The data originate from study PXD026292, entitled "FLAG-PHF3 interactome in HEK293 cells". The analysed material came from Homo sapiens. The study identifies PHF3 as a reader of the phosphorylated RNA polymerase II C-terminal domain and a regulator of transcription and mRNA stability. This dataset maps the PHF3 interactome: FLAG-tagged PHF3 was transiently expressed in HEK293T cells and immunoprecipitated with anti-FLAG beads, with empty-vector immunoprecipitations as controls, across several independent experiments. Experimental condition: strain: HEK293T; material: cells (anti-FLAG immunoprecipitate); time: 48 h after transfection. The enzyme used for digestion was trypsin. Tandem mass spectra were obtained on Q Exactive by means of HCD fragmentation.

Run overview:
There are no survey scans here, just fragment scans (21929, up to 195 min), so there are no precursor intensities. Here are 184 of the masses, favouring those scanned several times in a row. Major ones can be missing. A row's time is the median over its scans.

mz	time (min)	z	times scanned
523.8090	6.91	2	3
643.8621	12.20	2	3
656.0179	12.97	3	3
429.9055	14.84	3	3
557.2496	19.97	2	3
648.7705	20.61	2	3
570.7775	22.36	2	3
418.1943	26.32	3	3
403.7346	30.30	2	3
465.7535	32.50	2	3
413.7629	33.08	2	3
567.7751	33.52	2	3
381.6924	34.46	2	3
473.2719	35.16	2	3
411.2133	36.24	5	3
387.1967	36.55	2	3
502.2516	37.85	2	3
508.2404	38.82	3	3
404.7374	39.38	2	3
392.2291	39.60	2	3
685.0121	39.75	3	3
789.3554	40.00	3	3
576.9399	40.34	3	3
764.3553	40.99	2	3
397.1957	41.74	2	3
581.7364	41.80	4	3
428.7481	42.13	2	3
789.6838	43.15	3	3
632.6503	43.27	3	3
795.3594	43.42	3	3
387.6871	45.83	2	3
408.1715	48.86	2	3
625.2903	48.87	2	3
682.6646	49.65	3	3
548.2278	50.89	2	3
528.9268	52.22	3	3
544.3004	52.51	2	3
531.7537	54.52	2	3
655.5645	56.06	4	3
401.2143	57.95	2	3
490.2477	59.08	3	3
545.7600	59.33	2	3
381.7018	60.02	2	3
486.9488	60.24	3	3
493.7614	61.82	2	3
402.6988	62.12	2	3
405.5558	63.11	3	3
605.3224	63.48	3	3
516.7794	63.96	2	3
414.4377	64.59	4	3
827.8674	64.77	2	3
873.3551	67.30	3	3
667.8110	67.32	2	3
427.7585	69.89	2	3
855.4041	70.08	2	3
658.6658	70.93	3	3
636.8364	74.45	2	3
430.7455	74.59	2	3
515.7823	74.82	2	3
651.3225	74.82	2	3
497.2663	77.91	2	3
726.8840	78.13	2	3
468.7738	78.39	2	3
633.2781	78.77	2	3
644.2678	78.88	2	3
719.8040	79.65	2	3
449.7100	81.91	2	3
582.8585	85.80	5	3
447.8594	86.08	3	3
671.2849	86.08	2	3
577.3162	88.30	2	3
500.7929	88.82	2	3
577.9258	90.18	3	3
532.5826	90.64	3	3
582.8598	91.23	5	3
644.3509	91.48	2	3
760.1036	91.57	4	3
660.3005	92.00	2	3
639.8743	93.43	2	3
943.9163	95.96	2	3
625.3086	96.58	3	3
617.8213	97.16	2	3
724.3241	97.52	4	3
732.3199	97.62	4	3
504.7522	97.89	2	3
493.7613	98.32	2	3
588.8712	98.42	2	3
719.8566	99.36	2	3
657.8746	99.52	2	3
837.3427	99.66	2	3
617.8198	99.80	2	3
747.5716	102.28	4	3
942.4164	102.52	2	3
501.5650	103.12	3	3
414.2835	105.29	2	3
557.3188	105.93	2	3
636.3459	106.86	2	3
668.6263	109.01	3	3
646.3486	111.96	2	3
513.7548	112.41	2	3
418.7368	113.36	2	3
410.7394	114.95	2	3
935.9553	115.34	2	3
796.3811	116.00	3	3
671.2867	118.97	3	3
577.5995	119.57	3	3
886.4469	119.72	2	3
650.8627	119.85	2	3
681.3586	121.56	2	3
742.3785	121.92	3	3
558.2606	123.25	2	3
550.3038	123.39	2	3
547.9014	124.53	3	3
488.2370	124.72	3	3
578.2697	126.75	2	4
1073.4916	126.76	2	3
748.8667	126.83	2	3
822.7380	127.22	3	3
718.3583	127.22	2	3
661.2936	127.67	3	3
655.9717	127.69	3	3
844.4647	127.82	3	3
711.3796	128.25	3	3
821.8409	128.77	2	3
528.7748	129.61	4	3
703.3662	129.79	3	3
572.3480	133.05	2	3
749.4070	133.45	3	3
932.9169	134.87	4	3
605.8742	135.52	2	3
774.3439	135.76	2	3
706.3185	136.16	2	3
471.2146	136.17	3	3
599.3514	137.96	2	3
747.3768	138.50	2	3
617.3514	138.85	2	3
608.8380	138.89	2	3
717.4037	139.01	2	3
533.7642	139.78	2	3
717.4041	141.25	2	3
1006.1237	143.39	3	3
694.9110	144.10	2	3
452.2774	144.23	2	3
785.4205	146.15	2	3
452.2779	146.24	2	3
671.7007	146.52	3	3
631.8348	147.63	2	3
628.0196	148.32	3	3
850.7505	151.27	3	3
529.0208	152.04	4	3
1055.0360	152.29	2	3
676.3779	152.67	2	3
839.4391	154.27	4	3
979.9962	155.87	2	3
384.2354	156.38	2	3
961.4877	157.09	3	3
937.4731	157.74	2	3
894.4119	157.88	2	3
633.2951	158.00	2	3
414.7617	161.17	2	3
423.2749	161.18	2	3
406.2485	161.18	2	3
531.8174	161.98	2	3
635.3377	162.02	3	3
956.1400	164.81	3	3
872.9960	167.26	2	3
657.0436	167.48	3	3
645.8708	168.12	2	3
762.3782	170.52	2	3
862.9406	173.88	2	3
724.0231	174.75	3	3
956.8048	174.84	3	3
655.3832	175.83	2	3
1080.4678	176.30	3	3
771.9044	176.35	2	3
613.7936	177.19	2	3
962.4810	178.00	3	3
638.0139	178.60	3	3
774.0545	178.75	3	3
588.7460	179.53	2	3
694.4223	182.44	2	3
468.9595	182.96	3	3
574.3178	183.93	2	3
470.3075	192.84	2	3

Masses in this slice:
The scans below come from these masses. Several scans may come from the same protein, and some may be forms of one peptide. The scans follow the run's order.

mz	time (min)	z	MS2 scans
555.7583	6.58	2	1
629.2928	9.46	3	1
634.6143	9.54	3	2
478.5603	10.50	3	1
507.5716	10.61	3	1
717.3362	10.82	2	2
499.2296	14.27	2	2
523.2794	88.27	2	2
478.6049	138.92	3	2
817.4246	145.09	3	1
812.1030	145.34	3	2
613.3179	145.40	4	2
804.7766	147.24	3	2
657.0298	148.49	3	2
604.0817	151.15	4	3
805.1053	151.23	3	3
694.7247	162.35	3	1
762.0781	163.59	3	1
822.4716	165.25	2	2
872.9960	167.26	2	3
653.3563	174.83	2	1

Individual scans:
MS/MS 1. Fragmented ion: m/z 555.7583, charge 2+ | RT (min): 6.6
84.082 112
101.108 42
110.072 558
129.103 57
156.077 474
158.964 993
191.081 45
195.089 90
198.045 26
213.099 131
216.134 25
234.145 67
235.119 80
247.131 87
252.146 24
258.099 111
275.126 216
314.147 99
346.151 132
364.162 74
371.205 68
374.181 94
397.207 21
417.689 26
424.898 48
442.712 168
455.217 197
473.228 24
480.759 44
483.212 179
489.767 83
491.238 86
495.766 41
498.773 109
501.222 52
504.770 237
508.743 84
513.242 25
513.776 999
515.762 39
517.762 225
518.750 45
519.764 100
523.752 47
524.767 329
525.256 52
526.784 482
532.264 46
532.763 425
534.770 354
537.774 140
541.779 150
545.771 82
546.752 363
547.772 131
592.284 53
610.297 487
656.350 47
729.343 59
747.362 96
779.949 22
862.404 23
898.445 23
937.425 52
Shortlist:
#1 EPHHPAQTGH, probability 99%
Fragment ions: 110.072 (H immonium), 156.077 (y1+), 195.089 (y2-H2O+), 213.099 (y2+), 314.147 (y3+), 346.151 (b3-H2O+), 364.162 (b3+), 374.181 (y7++), 442.712 (y8++), 473.228 (a4+), 483.212 (b4-H2O+), 491.238 (y9++), 501.222 (b4+), 513.242 (y5+), 546.752 (p-H2O++), 592.284 (y6-H2O+), 610.297 (y6+), 729.343 (y7-H2O+), 747.362 (y7+), 937.425 (b9-H2O+)

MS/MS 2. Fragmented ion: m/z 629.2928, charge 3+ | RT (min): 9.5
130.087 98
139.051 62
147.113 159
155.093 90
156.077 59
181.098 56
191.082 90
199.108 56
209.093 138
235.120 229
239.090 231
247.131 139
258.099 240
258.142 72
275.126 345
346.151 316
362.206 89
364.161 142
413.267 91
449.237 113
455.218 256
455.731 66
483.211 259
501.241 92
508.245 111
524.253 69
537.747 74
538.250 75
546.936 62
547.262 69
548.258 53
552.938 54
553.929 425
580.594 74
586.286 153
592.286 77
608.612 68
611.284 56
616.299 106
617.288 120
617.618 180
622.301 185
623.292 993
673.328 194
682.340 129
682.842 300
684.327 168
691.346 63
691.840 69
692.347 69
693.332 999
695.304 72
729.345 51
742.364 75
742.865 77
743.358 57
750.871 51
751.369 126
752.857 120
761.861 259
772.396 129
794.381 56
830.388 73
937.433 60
Shortlist: no confident match

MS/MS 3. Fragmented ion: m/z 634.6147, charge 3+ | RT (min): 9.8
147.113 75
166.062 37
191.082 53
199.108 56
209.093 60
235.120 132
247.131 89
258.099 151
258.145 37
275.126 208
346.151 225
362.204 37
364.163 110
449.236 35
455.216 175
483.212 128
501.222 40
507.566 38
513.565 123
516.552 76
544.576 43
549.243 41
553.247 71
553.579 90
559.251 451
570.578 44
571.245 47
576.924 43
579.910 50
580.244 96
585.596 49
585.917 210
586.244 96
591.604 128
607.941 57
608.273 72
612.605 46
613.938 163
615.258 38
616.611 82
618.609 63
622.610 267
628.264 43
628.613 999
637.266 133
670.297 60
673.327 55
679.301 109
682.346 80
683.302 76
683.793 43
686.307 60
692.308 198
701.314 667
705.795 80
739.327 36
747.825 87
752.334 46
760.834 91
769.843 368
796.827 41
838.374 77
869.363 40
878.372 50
Shortlist: unassigned

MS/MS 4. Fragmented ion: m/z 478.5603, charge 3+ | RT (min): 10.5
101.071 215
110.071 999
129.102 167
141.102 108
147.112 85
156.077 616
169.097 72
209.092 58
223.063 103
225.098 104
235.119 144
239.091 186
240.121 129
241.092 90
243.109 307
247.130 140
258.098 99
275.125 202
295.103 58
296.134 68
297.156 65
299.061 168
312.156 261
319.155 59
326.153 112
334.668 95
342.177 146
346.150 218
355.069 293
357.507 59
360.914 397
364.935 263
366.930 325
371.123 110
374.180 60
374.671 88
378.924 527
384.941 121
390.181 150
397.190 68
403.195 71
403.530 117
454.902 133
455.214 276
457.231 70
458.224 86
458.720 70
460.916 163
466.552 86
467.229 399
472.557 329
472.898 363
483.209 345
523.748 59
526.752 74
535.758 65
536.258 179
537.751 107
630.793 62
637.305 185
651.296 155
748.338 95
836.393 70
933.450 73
Relative to scan 1, this peptide measures about 323.16 Da heavier. Shared peaks include scan 1's y1+. Moved by the same mass, divided by the ion's charge: that scan's y2+ to 536.258 (y5+ here), y3+ to 637.305 (y6+ here), y5+ to 836.393 (y8+ here), y6+ to 933.450 (y9+ here), y7++ to 535.758 (y10++ here).
Shortlist:
#1 EPHHPAQTGHVSH, probability 99%
Fragment ions: 101.071 (Q immonium), 110.071 (H immonium), 141.102 (internal PA-CO), 156.077 (y1+), 169.097 (internal PA), 209.092 (b2-H2O+), 225.098 (y2-H2O+), 235.119 (internal PH), 240.121 (y4++), 243.109 (y2+), 247.130 (internal HH-CO), 275.125 (internal HH), 296.134 (internal TGH), 297.156 (internal PAQ), 319.155 (y6++), 326.153 (b6-H2O++), 342.177 (y3+), 346.150 (b3-H2O+), 357.507 (y10+++), 374.180 (y7-H2O++), 374.671 (y7-NH3++), 390.181 (b7-H2O++), 403.195 (y11+++), 458.224 (y9-H2O++), 458.720 (y9-NH3++), 467.229 (y9++), 472.557 (p-H2O+++), 483.209 (b4-H2O+), 526.752 (y10-H2O++), 535.758 (y10++), 536.258 (y5+), 537.751 (b10-H2O++), 630.793 (b12-H2O++), 637.305 (y6+), 651.296 (b6-H2O+), 748.338 (y7-NH3+), 836.393 (y8+), 933.450 (y9+)

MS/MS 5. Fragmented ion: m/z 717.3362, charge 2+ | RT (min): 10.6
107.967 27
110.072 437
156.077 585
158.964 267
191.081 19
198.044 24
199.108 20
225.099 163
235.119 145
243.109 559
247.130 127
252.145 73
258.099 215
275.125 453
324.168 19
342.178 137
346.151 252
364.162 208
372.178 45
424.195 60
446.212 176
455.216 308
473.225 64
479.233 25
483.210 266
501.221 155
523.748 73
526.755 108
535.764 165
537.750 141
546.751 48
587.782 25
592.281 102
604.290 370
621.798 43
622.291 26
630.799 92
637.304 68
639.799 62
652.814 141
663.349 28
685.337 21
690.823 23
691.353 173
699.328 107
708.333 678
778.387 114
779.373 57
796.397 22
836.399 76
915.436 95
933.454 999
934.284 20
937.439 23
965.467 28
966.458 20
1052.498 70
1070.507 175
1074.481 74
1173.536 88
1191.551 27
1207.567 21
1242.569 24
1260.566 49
Same neutral mass as scan 4, in a different charge state and at about the same time. The peaks in common include that scan's y1+, y2+, y3+, y6+, y8+, y9+ and y10++.
Shortlist:
#1 EPHHPAQTGHVSH, probability 99%
Fragment ions: 110.072 (H immonium), 156.077 (y1+), 199.108 (a2+), 225.099 (y2-H2O+), 235.119 (internal PH), 243.109 (y2+), 247.130 (internal HH-CO), 275.125 (internal HH), 324.168 (y3-H2O+), 342.178 (y3+), 346.151 (b3-H2O+), 364.162 (b3+), 372.178 (internal PHH), 424.195 (internal QTGH), 473.225 (a4+), 479.233 (y4+), 483.210 (b4-H2O+), 501.221 (b4+), 526.755 (y10-H2O++), 535.764 (y10++), 537.750 (b10-H2O++), 546.751 (b10++), 587.782 (b11-NH3++), 592.281 (internal PAQTGH), 604.290 (y11++), 630.799 (b12-H2O++), 637.304 (y6+), 639.799 (b12++), 652.814 (y12++), 708.333 (p-H2O++), 836.399 (y8+), 915.436 (y9-H2O+), 933.454 (y9+), 937.439 (b9-H2O+), 1052.498 (y10-H2O+), 1070.507 (y10+), 1074.481 (b10-H2O+), 1173.536 (b11-H2O+), 1191.551 (b11+), 1207.567 (y11+), 1260.566 (b12-H2O+)

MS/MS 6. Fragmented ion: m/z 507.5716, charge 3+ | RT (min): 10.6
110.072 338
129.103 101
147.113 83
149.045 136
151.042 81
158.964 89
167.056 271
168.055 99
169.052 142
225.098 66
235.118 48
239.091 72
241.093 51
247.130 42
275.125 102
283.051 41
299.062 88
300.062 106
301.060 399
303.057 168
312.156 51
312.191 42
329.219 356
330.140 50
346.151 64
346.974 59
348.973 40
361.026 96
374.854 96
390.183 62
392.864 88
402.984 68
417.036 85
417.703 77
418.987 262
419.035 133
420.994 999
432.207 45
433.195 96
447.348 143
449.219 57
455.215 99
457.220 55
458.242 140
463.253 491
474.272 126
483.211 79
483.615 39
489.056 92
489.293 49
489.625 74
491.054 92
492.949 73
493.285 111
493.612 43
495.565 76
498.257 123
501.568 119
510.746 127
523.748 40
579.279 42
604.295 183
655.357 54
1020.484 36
Against scan 4, the neutral mass is about 87.03 Da heavier. Shifted by that mass, divided by the ion's charge: scan 4's y2+ to 330.140 (y3+ here), y9+ to 1020.484 (y10+ here), y9++ to 510.746 (y10++ here), y10++ to 579.279 (y11++ here), y11+++ to 432.207 (y12+++ here).
Shortlist:
#1 EPHHPAQTGHVSHS, probability 60%
Fragment ions: 110.072 (H immonium), 225.098 (y2-H2O+), 330.140 (y3+), 346.151 (b3-H2O+), 390.183 (b7-H2O++), 417.703 (y8-H2O++), 432.207 (y12+++), 483.211 (b4-H2O+), 501.568 (p-H2O+++), 510.746 (y10++), 579.279 (y11++), 1020.484 (y10+)

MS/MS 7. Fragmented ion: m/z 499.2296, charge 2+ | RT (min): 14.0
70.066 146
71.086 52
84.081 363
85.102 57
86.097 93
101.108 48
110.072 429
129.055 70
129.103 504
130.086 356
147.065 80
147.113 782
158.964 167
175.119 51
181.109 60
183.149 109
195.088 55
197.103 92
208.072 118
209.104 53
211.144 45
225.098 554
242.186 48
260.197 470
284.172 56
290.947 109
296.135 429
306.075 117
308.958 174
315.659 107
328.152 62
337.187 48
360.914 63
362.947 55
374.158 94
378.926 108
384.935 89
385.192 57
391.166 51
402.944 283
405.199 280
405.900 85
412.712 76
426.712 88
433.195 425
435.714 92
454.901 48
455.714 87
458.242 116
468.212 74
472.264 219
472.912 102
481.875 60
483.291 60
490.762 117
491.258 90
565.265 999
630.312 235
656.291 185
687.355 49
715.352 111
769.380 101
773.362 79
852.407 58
Shortlist:
#1 SHAHPGC[Trioxidation]LK, probability 90%
Fragment ions: 70.066 (P immonium), 84.081 (K-NH3 immonium), 86.097 (L/I immonium), 101.108 (K immonium), 110.072 (H immonium), 129.103 (y1-H2O+), 130.086 (y1-NH3+), 147.113 (y1+), 181.109 (internal HA-CO), 197.103 (a2+), 209.104 (internal HA), 225.098 (b2+), 242.186 (y2-H2O+), 260.197 (y2+), 296.135 (b3+), 306.075 (internal PGC[Trioxidation]), 405.199 (a4+), 433.195 (b4+), 455.714 (y8++), 468.212 (y4+), 565.265 (y5+), 773.362 (y7+)

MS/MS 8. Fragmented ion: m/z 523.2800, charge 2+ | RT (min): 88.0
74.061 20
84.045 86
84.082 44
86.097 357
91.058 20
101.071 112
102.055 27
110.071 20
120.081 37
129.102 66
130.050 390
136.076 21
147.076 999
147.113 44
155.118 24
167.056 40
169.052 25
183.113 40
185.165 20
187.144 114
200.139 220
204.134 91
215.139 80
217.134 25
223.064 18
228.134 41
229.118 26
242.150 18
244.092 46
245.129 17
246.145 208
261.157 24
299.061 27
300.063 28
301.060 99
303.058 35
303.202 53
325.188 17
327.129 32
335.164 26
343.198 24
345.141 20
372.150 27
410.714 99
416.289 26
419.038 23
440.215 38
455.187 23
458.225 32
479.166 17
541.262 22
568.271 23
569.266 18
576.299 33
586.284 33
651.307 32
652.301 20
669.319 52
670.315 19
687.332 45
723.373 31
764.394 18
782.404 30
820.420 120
Shortlist:
#1 TLQDQTLVQ, probability 99%
Fragment ions: 74.061 (a1+), 84.045 (Q-NH3 immonium), 86.097 (L/I immonium), 101.071 (Q immonium), 130.050 (y1-NH3+), 147.076 (y1+), 187.144 (a2+), 215.139 (b2+), 228.134 (y2-H2O+), 229.118 (y2-NH3+), 242.150 (internal LQ), 244.092 (internal QD), 246.145 (y2+), 325.188 (b3-H2O+), 327.129 (internal DQT-H2O), 343.198 (b3+), 345.141 (internal DQT), 372.150 (internal QDQ), 440.215 (b4-H2O+), 458.225 (b4+), 568.271 (b5-H2O+), 586.284 (b5+), 669.319 (b6-H2O+), 687.332 (b6+), 782.404 (b7-H2O+)

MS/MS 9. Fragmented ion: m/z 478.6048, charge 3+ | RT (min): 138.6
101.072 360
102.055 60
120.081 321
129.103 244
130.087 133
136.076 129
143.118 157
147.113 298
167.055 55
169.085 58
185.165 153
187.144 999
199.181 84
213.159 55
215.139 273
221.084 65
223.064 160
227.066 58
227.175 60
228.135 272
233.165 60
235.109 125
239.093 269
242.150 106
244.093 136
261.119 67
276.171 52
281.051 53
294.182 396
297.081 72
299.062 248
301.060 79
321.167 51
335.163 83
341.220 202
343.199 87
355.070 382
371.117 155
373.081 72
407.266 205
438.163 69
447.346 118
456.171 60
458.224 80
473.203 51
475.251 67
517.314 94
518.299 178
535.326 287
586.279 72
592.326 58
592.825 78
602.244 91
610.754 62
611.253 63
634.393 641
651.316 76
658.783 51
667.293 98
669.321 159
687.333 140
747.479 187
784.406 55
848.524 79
Against scan 8, this peptide measures about 388.25 Da heavier. Recurring here: that scan's b2+, b3+, b4+, b5+ and b6+. Moved by the same mass: that scan's y1+ to 535.326 (y4+ here), y2+ to 634.393 (y5+ here).
Shortlist:
#1 TLQDQTLVQIFK, probability 99%
Fragment ions: 101.072 (Q immonium), 120.081 (F immonium), 129.103 (y1-H2O+), 130.087 (y1-NH3+), 147.113 (y1+), 185.165 (internal LV-CO), 187.144 (a2+), 213.159 (internal LV), 215.139 (b2+), 228.135 (internal VQ), 242.150 (internal LQ), 244.093 (internal QD), 276.171 (y2-H2O+), 294.182 (y2+), 341.220 (internal LVQ), 343.199 (b3+), 407.266 (y3+), 458.224 (b4+), 473.203 (internal QDQT), 517.314 (y4-H2O+), 518.299 (y4-NH3+), 535.326 (y4+), 586.279 (b5+), 634.393 (y5+), 669.321 (b6-H2O+), 687.333 (b6+), 747.479 (y6+), 848.524 (y7+)

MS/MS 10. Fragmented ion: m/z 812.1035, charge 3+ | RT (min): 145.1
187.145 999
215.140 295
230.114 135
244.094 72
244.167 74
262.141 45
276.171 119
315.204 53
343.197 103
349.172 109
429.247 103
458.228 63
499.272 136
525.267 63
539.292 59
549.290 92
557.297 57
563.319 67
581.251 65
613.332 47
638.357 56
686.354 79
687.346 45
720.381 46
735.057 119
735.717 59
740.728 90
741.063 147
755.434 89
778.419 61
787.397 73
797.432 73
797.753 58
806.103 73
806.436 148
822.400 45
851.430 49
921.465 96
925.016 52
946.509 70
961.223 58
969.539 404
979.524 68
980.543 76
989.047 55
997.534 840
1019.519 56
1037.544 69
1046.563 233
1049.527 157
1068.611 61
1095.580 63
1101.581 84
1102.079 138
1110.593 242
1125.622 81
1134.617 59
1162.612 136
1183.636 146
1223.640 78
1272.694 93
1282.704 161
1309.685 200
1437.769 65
Shortlist: no reliable match

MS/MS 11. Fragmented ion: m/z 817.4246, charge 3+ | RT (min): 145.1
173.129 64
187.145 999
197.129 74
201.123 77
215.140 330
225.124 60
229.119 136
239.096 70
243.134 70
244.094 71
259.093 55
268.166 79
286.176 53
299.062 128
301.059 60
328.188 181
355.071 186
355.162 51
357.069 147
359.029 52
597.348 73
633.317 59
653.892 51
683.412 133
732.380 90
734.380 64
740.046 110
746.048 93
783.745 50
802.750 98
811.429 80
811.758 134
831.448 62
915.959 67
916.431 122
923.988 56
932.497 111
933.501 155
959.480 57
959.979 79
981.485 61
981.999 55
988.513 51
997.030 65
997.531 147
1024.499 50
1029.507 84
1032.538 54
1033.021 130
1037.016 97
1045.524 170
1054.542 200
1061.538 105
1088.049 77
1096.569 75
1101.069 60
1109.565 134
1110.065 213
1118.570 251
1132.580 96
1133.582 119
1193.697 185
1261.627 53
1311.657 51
Shortlist:
#1 TLQDQTLVQIFKPLTHSLSDK with a calcium ion in place of two protons (+37.947 Da); the site is not settled, probability 40%
Fragment ions: 187.145 (a2+), 197.129 (b2-H2O+), 215.140 (b2+), 746.048 (y19+++), 783.745 (y20+++), 811.429 (p-H2O+++), 811.758 (p-NH3+++), 997.531 (y9+), 1045.524 (y18-H2O++), 1054.542 (y18++), 1109.565 (y19-H2O++), 1110.065 (y19-NH3++), 1118.570 (y19++)

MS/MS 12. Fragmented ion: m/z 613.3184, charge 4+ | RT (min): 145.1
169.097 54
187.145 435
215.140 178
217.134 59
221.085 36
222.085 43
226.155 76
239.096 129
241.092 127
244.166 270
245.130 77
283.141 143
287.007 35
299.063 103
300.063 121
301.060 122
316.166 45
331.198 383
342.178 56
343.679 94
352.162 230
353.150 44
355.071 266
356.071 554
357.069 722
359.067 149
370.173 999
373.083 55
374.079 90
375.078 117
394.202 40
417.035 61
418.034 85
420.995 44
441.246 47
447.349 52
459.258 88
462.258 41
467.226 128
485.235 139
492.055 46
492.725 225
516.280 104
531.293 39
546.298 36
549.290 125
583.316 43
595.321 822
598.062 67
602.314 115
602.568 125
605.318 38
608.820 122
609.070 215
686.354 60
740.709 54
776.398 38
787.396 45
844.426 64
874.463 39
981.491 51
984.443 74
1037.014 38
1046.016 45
Shortlist:
#1 TLQDQTLVQIFKPLTHSLSDK, carrying a calcium ion in place of two protons (+37.947 Da) at an undetermined site, probability 40%
Fragment ions: 187.145 (a2+), 215.140 (b2+), 343.679 (y6++), 394.202 (y7++), 462.258 (y4+), 549.290 (y5+), 608.820 (p-H2O++++), 609.070 (p-NH3++++), 686.354 (y6+), 787.396 (y7+)

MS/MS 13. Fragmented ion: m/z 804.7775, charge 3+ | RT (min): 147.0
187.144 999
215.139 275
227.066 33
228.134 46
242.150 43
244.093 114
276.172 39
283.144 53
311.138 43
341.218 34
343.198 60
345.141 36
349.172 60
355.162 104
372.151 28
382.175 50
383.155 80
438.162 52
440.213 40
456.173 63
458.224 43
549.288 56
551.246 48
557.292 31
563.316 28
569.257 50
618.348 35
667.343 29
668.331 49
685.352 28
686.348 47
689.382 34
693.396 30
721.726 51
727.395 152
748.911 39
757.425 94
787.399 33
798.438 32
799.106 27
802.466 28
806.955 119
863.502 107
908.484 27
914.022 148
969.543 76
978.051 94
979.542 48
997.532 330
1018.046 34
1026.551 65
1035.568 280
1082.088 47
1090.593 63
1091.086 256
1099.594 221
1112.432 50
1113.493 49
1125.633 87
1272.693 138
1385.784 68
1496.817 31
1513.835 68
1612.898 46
Compared with scan 9, the neutral mass is about 978.52 Da heavier. The peaks in common include that scan's b2+, b3+ and b4+. Shifted by that mass: that scan's y1+ to 1125.633 (y10+ here), y2+ to 1272.693 (y11+ here), y3+ to 1385.784 (y12+ here), y4+ to 1513.835 (y13+ here), y5+ to 1612.898 (y14+ here).
Shortlist:
#1 TLQDQTLVQIFKPLTHSLSDK, probability 99%
Fragment ions: 187.144 (a2+), 215.139 (b2+), 228.134 (internal VQ), 242.150 (internal LQ), 244.093 (internal QD), 276.172 (internal FK), 341.218 (internal LVQ), 343.198 (b3+), 345.141 (internal DQT), 349.172 (y3+), 372.151 (internal QDQ), 440.213 (b4-H2O+), 458.224 (b4+), 549.288 (y5+), 563.316 (y10++), 569.257 (b5-NH3+), 668.331 (y6-H2O+), 686.348 (y6+), 693.396 (y12++), 748.911 (y13-NH3++), 757.425 (y13++), 787.399 (y7+), 798.438 (y14-NH3++), 799.106 (p-NH3+++), 806.955 (y14++), 863.502 (y15++), 914.022 (y16++), 969.543 (y17-NH3++), 978.051 (y17++), 997.532 (y9+), 1026.551 (y18-H2O++), 1035.568 (y18++), 1090.593 (y19-H2O++), 1091.086 (y19-NH3++), 1099.594 (y19++), 1125.633 (y10+), 1272.693 (y11+), 1385.784 (y12+), 1496.817 (y13-NH3+), 1513.835 (y13+), 1612.898 (y14+)

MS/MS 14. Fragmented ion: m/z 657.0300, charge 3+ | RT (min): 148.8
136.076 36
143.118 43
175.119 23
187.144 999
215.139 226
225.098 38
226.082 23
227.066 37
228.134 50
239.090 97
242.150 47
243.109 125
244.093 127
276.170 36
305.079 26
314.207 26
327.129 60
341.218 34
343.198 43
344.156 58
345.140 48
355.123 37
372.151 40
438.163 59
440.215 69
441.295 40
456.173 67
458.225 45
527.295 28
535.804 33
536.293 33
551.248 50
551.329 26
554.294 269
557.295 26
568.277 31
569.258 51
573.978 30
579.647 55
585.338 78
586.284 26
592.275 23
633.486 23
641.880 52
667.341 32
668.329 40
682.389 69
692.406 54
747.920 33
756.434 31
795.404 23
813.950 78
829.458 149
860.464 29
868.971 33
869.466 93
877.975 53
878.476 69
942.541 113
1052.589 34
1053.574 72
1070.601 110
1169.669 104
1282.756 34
Compared with scan 13, the neutral mass is about 443.24 Da lighter. Shared peaks include scan 13's b2+, b3+ and b4+. Moved by the same mass: that scan's y6+ to 243.109 (y2+ here), y7+ to 344.156 (y3+ here), y9+ to 554.294 (y5+ here), y10+ to 682.389 (y6+ here), y11+ to 829.458 (y7+ here).
Shortlist:
#1 TLQDQTLVQIFKPLTHS, probability 99%
Fragment ions: 187.144 (a2+), 215.139 (b2+), 225.098 (y2-H2O+), 228.134 (internal VQ), 242.150 (internal LQ), 243.109 (y2+), 244.093 (internal QD), 276.170 (internal FK), 314.207 (internal TLV), 327.129 (internal DQT-H2O), 341.218 (internal LVQ), 343.198 (b3+), 344.156 (y3+), 345.140 (internal DQT), 372.151 (internal QDQ), 440.215 (b4-H2O+), 458.225 (b4+), 527.295 (y9-NH3++), 535.804 (y9++), 554.294 (y5+), 568.277 (b5-H2O+), 569.258 (b5-NH3+), 585.338 (y10++), 586.284 (b5+), 641.880 (y11++), 682.389 (y6+), 692.406 (y12++), 747.920 (b13-H2O++), 756.434 (y13++), 813.950 (y14++), 829.458 (y7+), 868.971 (y15-H2O++), 869.466 (y15-NH3++), 877.975 (y15++), 878.476 (y15++ 13C), 942.541 (y8+), 1052.589 (y9-H2O+), 1053.574 (y9-NH3+), 1070.601 (y9+), 1169.669 (y10+), 1282.756 (y11+)

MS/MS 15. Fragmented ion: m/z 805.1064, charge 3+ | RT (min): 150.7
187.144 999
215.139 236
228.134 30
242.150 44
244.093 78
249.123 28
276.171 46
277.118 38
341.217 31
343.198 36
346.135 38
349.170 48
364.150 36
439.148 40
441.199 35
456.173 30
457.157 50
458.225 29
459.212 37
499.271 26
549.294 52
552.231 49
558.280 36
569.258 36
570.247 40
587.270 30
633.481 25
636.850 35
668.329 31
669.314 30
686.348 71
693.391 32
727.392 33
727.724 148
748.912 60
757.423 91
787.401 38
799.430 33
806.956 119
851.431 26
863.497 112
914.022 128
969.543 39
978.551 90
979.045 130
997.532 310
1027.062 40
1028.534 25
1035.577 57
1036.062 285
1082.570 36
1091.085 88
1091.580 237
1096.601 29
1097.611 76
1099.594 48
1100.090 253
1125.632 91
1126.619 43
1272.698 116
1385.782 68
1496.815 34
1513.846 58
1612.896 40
Against scan 13, this peptide measures about 0.99 Da heavier. Shared peaks include scan 13's y10+, y11+, y12+, y12++, y14+, y14++, y15++ and y16++. Shifted by that mass, divided by the ion's charge: scan 13's y17++ to 978.551, y18++ to 1036.062, y19++ to 1100.090.
Shortlist:
#1 TLQDQ[Deamidated]TLVQIFKPLTHSLSDK, probability 99%
Fragment ions: 187.144 (a2+), 215.139 (b2+), 228.134 (internal VQ), 242.150 (internal LQ), 244.093 (internal QD), 276.171 (internal FK), 341.217 (internal LVQ), 343.198 (b3+), 349.170 (y3+), 441.199 (b4-NH3+), 458.225 (b4+), 459.212 (internal DQ[Deamidated]TL), 499.271 (y9++), 549.294 (y5+), 569.258 (b5-H2O+), 570.247 (b5-NH3+), 587.270 (b5+), 636.850 (y11++), 668.329 (y6-H2O+), 669.314 (y6-NH3+), 686.348 (y6+), 693.391 (y12++), 748.912 (b13-NH3++), 757.423 (b13++), 787.401 (y7+), 799.430 (p-NH3+++), 806.956 (y14++), 863.497 (y15++), 914.022 (y16++), 969.543 (y17-H2O++), 978.551 (y17++), 979.045 (y17++ 13C), 997.532 (y9+), 1027.062 (y18-H2O++), 1028.534 (b9+), 1036.062 (y18++), 1091.085 (y19-H2O++), 1091.580 (y19-NH3++), 1100.090 (y19++), 1125.632 (y10+), 1272.698 (y11+), 1385.782 (y12+), 1496.815 (b13-NH3+), 1513.846 (b13+), 1612.896 (y14+)

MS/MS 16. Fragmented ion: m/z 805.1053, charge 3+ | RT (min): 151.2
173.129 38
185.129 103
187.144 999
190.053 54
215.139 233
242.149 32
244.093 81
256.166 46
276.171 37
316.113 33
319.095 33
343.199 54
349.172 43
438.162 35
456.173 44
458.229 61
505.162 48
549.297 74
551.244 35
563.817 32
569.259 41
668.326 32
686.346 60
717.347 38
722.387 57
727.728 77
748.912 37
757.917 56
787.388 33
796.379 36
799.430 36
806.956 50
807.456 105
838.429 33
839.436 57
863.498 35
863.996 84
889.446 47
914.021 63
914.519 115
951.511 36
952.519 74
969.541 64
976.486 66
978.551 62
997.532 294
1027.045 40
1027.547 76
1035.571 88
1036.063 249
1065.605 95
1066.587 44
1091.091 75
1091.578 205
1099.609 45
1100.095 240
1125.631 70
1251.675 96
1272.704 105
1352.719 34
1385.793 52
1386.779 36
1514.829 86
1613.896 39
Same precursor as scan 15. A modification may sit on another residue here, which would move the fragments between the two sites. Shared peaks include scan 15's y7+, y9+, y10+, y11+, y12+, y17++, y18++ and y19++.
Shortlist:
#1 TLQDQTLVQ[Deamidated]IFKPLTHSLSDK, probability 90%
Fragment ions: 187.144 (a2+), 215.139 (b2+), 242.149 (internal LQ), 244.093 (internal QD), 276.171 (internal FK), 343.199 (b3+), 349.172 (y3+), 458.229 (b4+), 549.297 (y5+), 569.259 (b5-NH3+), 686.346 (y6+), 748.912 (b13-NH3++), 757.917 (y13++), 787.388 (y7+), 799.430 (p-NH3+++), 807.456 (y14++), 863.996 (y15++), 914.519 (y16++), 969.541 (y17-H2O++), 978.551 (y17++), 997.532 (y9+), 1027.045 (y18-H2O++), 1027.547 (y18-NH3++), 1036.063 (y18++), 1091.091 (y19-H2O++), 1091.578 (y19-NH3++), 1100.095 (y19++), 1125.631 (y10+), 1272.704 (y11+), 1385.793 (y12+), 1514.829 (y13+), 1613.896 (y14+)

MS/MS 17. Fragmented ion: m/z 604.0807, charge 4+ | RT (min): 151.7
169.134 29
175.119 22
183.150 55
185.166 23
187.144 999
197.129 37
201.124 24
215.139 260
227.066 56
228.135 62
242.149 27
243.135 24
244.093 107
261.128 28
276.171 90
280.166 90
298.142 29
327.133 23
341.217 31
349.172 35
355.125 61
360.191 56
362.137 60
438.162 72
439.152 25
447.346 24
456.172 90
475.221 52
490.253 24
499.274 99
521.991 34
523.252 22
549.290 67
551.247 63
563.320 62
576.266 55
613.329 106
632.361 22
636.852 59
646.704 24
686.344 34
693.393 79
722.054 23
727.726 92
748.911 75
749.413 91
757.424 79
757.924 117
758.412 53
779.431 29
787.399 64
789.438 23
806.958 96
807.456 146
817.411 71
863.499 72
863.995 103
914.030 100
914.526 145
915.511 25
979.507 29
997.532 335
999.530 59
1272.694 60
The same neutral mass as scan 16, in a different charge state and at about the same time. The peaks in common include that scan's y6+, y7+, y9+, y11+, y13++, y14++, y15++ and y16++.
Shortlist:
#1 TLQDQTLVQ[Deamidated]IFKPLTHSLSDK, probability 50%
#2 TLQ[Deamidated]DQTLVQIFKPLTHSLSDK, probability 25%
#3 TLQDQ[Deamidated]TLVQIFKPLTHSLSDK, probability 20%
Fragment ions for the first candidate: 187.144 (a2+), 197.129 (b2-H2O+), 201.124 (internal SL), 215.139 (b2+), 242.149 (internal LQ), 243.135 (internal Q[Deamidated]I), 244.093 (internal QD), 276.171 (internal FK), 349.172 (y3+), 499.274 (y9++), 549.290 (y5+), 563.320 (y10++), 636.852 (y11++), 686.344 (y6+), 693.393 (y12++), 748.911 (b13-NH3++), 749.413 (y13-NH3++), 757.424 (b13++), 757.924 (y13++), 787.399 (y7+), 807.456 (y14++), 863.995 (y15++), 914.526 (y16++), 979.507 (y9-H2O+), 997.532 (y9+), 1272.694 (y11+)

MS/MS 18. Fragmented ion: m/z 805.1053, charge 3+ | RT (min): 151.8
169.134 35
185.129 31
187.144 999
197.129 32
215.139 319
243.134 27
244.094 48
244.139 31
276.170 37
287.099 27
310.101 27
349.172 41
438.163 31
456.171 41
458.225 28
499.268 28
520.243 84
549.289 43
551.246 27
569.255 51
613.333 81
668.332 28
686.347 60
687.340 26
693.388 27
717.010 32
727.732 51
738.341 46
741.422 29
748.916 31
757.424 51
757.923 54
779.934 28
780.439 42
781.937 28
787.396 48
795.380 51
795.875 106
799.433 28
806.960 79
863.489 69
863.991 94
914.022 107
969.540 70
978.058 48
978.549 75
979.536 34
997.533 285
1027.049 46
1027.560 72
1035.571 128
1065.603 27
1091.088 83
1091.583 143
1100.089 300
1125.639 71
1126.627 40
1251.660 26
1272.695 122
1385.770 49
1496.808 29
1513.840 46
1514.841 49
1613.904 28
Shortlist:
#1 TLQDQ[Deamidated]TLVQIFKPLTHSLSDK, probability 35%
#2 TLQDQTLVQIFKPLTHSLSDK via the M+1 peak, probability 35%
#3 TLQ[Deamidated]DQTLVQIFKPLTHSLSDK, probability 25%
Fragment ions for the first candidate: 187.144 (a2+), 197.129 (b2-H2O+), 215.139 (b2+), 244.094 (internal QD), 276.170 (internal FK), 349.172 (y3+), 458.225 (b4+), 499.268 (y9++), 549.289 (y5+), 569.255 (b5-H2O+), 668.332 (y6-H2O+), 686.347 (y6+), 693.388 (y12++), 748.916 (b13-NH3++), 757.424 (b13++), 757.923 (b13++ 13C), 787.396 (y7+), 799.433 (p-NH3+++), 806.960 (y14++), 863.489 (y15++), 863.991 (y15++ 13C), 914.022 (y16++), 969.540 (y17-H2O++), 978.549 (y17++), 979.536 (y9-H2O+), 997.533 (y9+), 1027.049 (y18-H2O++), 1027.560 (y18-NH3++), 1091.088 (y19-H2O++), 1091.583 (y19-NH3++), 1100.089 (y19++), 1125.639 (y10+), 1272.695 (y11+), 1385.770 (y12+), 1496.808 (b13-NH3+), 1513.840 (b13+), 1514.841 (b13+ 13C)

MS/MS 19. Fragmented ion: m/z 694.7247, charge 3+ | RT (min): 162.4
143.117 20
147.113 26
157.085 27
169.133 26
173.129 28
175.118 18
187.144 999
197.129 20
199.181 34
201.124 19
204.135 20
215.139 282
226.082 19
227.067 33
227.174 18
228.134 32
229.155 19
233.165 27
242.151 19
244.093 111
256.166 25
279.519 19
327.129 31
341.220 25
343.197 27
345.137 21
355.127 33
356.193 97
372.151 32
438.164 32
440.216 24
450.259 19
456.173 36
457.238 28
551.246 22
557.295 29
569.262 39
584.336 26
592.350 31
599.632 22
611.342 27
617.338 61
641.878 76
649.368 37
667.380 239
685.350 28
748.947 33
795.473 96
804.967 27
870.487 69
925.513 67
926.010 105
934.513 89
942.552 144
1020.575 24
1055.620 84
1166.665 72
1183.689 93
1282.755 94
Compared with scan 14, this peptide measures about 113.08 Da heavier. Recurring here: that scan's b2+ and b3+. Moved by the same mass: that scan's y2+ to 356.193 (y3+ here), y3+ to 457.238 (y4+ here), y5+ to 667.380 (y6+ here), y6+ to 795.473 (y7+ here), y7+ to 942.552 (y8+ here).
Shortlist:
#1 TLQDQTLVQIFKPLTHSL, probability 99%
Fragment ions: 187.144 (a2+), 197.129 (b2-H2O+), 201.124 (y2-H2O+), 215.139 (b2+), 228.134 (internal VQ), 242.151 (internal LQ), 244.093 (internal QD), 341.220 (internal LVQ), 343.197 (b3+), 356.193 (y3+), 372.151 (internal QDQ), 440.216 (b4-H2O+), 457.238 (y4+), 569.262 (b5-NH3+), 592.350 (y10++), 641.878 (y11++), 649.368 (y6-H2O+), 667.380 (y6+), 748.947 (y13++), 795.473 (y7+), 804.967 (b14-NH3++), 870.487 (y15++), 925.513 (y8-NH3+), 926.010 (y16-NH3++), 934.513 (y16++), 942.552 (y8+), 1055.620 (y9+), 1166.665 (y10-NH3+), 1183.689 (y10+), 1282.755 (y11+)

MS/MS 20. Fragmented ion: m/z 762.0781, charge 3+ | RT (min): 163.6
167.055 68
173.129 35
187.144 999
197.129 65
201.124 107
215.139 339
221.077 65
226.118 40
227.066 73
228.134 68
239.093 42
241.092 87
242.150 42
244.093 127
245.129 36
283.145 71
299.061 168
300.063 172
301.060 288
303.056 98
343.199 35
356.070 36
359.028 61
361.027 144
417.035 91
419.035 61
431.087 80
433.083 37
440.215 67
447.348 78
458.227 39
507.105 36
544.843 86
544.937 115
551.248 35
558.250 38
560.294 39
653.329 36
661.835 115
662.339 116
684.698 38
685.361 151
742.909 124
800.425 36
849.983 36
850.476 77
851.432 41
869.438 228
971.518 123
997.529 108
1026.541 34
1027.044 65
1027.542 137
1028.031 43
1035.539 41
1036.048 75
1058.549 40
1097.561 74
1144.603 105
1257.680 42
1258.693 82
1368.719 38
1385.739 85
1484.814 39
Against scan 13, this peptide measures about 128.10 Da lighter. The peaks in common include that scan's b2+, b3+ and b4+. Shifted by that mass: scan 13's y3+ to 221.077 (y2+ here), y6+ to 558.250 (y5+ here), y9+ to 869.438 (y8+ here), y10+ to 997.529 (y9+ here), y11+ to 1144.603 (y10+ here).
Shortlist:
#1 TLQDQTLVQIFKPLTHSLSD, probability 99%
Fragment ions: 173.129 (internal SL-CO), 187.144 (a2+), 197.129 (b2-H2O+), 201.124 (internal SL), 215.139 (b2+), 221.077 (y2+), 228.134 (internal VQ), 242.150 (internal LQ), 244.093 (internal QD), 343.199 (b3+), 440.215 (b4-H2O+), 458.227 (b4+), 558.250 (y5+), 742.909 (y13++), 849.983 (y15++), 851.432 (y8-H2O+), 869.438 (y8+), 971.518 (y17++), 997.529 (y9+), 1026.541 (y18-H2O++), 1027.044 (y18-NH3++), 1027.542 (b9+), 1144.603 (y10+), 1257.680 (y11+), 1368.719 (y12-NH3+), 1385.739 (y12+), 1484.814 (y13+)

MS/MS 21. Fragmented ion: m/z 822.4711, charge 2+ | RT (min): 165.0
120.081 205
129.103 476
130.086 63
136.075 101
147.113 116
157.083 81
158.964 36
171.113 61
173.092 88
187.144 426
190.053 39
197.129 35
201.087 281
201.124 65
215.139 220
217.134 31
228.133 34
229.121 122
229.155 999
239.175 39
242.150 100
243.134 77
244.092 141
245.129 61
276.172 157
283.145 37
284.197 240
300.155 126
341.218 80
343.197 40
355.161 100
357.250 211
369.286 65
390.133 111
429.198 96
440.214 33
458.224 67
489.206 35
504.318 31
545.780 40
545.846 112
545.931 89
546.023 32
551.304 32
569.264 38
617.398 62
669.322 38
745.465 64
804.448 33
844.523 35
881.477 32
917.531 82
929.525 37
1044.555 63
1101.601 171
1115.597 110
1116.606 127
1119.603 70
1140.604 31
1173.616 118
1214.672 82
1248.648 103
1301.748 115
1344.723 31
Compared with scan 9, this peptide measures about 210.14 Da heavier. Recurring here: that scan's b2+, b3+ and b4+. Shifted by that mass: that scan's y1+ to 357.250 (y3+ here), y2+ to 504.318 (y4+ here), y3+ to 617.398 (y5+ here), y4+ to 745.465 (y6+ here), y5+ to 844.523 (y7+ here).
Shortlist:
#1 TLQDQTLVQIFKPL, probability 99%
Fragment ions: 120.081 (F immonium), 187.144 (a2+), 197.129 (b2-H2O+), 215.139 (b2+), 229.155 (y2+), 341.218 (internal LVQ), 343.197 (b3+), 357.250 (y3+), 440.214 (b4-H2O+), 458.224 (b4+), 504.318 (y4+), 617.398 (y5+), 669.322 (b6-H2O+), 745.465 (y6+), 844.523 (y7+), 881.477 (b8-H2O+), 1301.748 (y11+)

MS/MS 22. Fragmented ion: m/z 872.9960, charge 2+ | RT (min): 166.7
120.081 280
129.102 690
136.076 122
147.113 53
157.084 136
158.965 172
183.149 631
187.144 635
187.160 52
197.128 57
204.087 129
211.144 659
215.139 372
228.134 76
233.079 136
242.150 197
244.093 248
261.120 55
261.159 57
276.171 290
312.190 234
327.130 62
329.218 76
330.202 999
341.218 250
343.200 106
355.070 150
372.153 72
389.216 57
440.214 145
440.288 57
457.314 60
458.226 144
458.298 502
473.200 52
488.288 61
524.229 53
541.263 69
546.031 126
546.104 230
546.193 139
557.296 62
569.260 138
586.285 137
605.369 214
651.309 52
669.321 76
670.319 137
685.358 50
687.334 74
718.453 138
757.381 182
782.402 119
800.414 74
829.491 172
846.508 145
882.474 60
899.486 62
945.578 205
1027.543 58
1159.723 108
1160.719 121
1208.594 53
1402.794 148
Compared with scan 21, the neutral mass is about 101.05 Da heavier. Recurring here: that scan's b2+, b3+ and b4+. Shifted by that mass: scan 21's y2+ to 330.202 (y3+ here), y3+ to 458.298 (y4+ here), y4+ to 605.369 (y5+ here), y5+ to 718.453 (y6+ here), y6+ to 846.508 (y7+ here).
Shortlist:
#1 TLQDQTLVQIFKPLT, probability 99%
Fragment ions: 120.081 (F immonium), 183.149 (internal PL-CO), 187.144 (a2+), 197.128 (b2-H2O+), 211.144 (internal PL), 215.139 (b2+), 228.134 (internal VQ), 242.150 (internal LQ), 244.093 (internal QD), 261.159 (internal IF), 276.171 (internal FK), 312.190 (y3-H2O+), 330.202 (y3+), 341.218 (internal LVQ), 343.200 (b3+), 372.153 (internal QDQ), 389.216 (internal QIF), 440.214 (b4-H2O+), 440.288 (y4-H2O+), 458.226 (b4+), 458.298 (y4+), 473.200 (internal QDQT), 488.288 (internal VQIF), 569.260 (b5-NH3+), 586.285 (b5+), 605.369 (y5+), 669.321 (b6-H2O+), 687.334 (b6+), 718.453 (y6+), 782.402 (b7-H2O+), 800.414 (b7+), 829.491 (y7-NH3+), 846.508 (y7+), 899.486 (b8+), 945.578 (y8+), 1027.543 (b9+), 1159.723 (y10+), 1160.719 (y10+ 13C), 1402.794 (y12+)

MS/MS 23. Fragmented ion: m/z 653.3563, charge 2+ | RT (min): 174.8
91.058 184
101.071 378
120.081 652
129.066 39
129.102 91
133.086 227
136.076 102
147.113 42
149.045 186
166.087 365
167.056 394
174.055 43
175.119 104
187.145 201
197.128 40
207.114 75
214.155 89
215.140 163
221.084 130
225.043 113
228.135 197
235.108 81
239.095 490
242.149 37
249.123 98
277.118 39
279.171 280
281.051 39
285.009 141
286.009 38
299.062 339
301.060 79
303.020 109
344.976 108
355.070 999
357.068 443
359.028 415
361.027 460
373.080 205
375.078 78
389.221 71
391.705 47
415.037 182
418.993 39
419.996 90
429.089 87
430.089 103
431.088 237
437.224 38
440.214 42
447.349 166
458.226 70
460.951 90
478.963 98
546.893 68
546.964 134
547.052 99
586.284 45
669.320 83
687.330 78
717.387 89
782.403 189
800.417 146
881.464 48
Compared with scan 9, this peptide measures about 128.09 Da lighter. Shared peaks include that scan's b2+, b4+, b5+ and b6+. Moved by the same mass: that scan's y2+ to 166.087 (y1+ here), y3+ to 279.171 (y2+ here).
Shortlist:
#1 TLQDQTLVQIF, probability 99%
Fragment ions: 101.071 (Q immonium), 120.081 (F immonium), 166.087 (y1+), 187.145 (a2+), 197.128 (b2-H2O+), 215.140 (b2+), 279.171 (y2+), 389.221 (y3-H2O+), 440.214 (b4-H2O+), 458.226 (b4+), 586.284 (b5+), 669.320 (b6-H2O+), 687.330 (b6+), 782.403 (b7-H2O+), 800.417 (b7+)

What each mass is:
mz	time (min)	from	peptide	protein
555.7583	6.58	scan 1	EPHHPAQTGH	PHF3
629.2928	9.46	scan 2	unassigned	-
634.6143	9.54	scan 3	unassigned	-
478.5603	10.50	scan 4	EPHHPAQTGHVSH	PHF3
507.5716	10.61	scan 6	EPHHPAQTGHVSHS (uncertain)	PHF3, if the peptide is right
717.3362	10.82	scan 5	EPHHPAQTGHVSH	PHF3
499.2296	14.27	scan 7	SHAHPGC[Trioxidation]LK	PHF3
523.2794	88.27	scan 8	TLQDQTLVQ	PHF3
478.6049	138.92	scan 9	TLQDQTLVQIFK	PHF3
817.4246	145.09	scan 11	TLQDQTLVQIFKPLTHSLSDK, carrying a calcium ion in place of two protons (+37.947 Da) at an undetermined site (only a guess)	PHF3, if the peptide is right
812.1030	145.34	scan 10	unassigned	-
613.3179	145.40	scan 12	TLQDQTLVQIFKPLTHSLSDK with a calcium ion in place of two protons (+37.947 Da); the site is not settled (only a guess)	PHF3, if the peptide is right
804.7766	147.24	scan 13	TLQDQTLVQIFKPLTHSLSDK	PHF3
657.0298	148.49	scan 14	TLQDQTLVQIFKPLTHS	PHF3
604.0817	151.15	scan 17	TLQDQTLVQ[Deamidated]IFKPLTHSLSDK (site uncertain)	PHF3
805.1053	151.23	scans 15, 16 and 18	TLQDQ[Deamidated]TLVQIFKPLTHSLSDK	PHF3
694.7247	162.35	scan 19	TLQDQTLVQIFKPLTHSL	PHF3
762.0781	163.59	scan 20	TLQDQTLVQIFKPLTHSLSD	PHF3
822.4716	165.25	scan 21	TLQDQTLVQIFKPL	PHF3
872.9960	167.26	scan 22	TLQDQTLVQIFKPLT	PHF3
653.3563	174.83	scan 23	TLQDQTLVQIF	PHF3

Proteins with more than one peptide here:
- Scans 1, 4, 5, 7, 8, 9, 13, 14, 15, 16, 17, 18, 19, 20, 21, 22 and 23: 12 peptides of PHD finger protein 3 (PHF3, Q92576). These scans cover residues 579-621 of its 2039 residues. Scans 6, 11 and 12 may belong here too.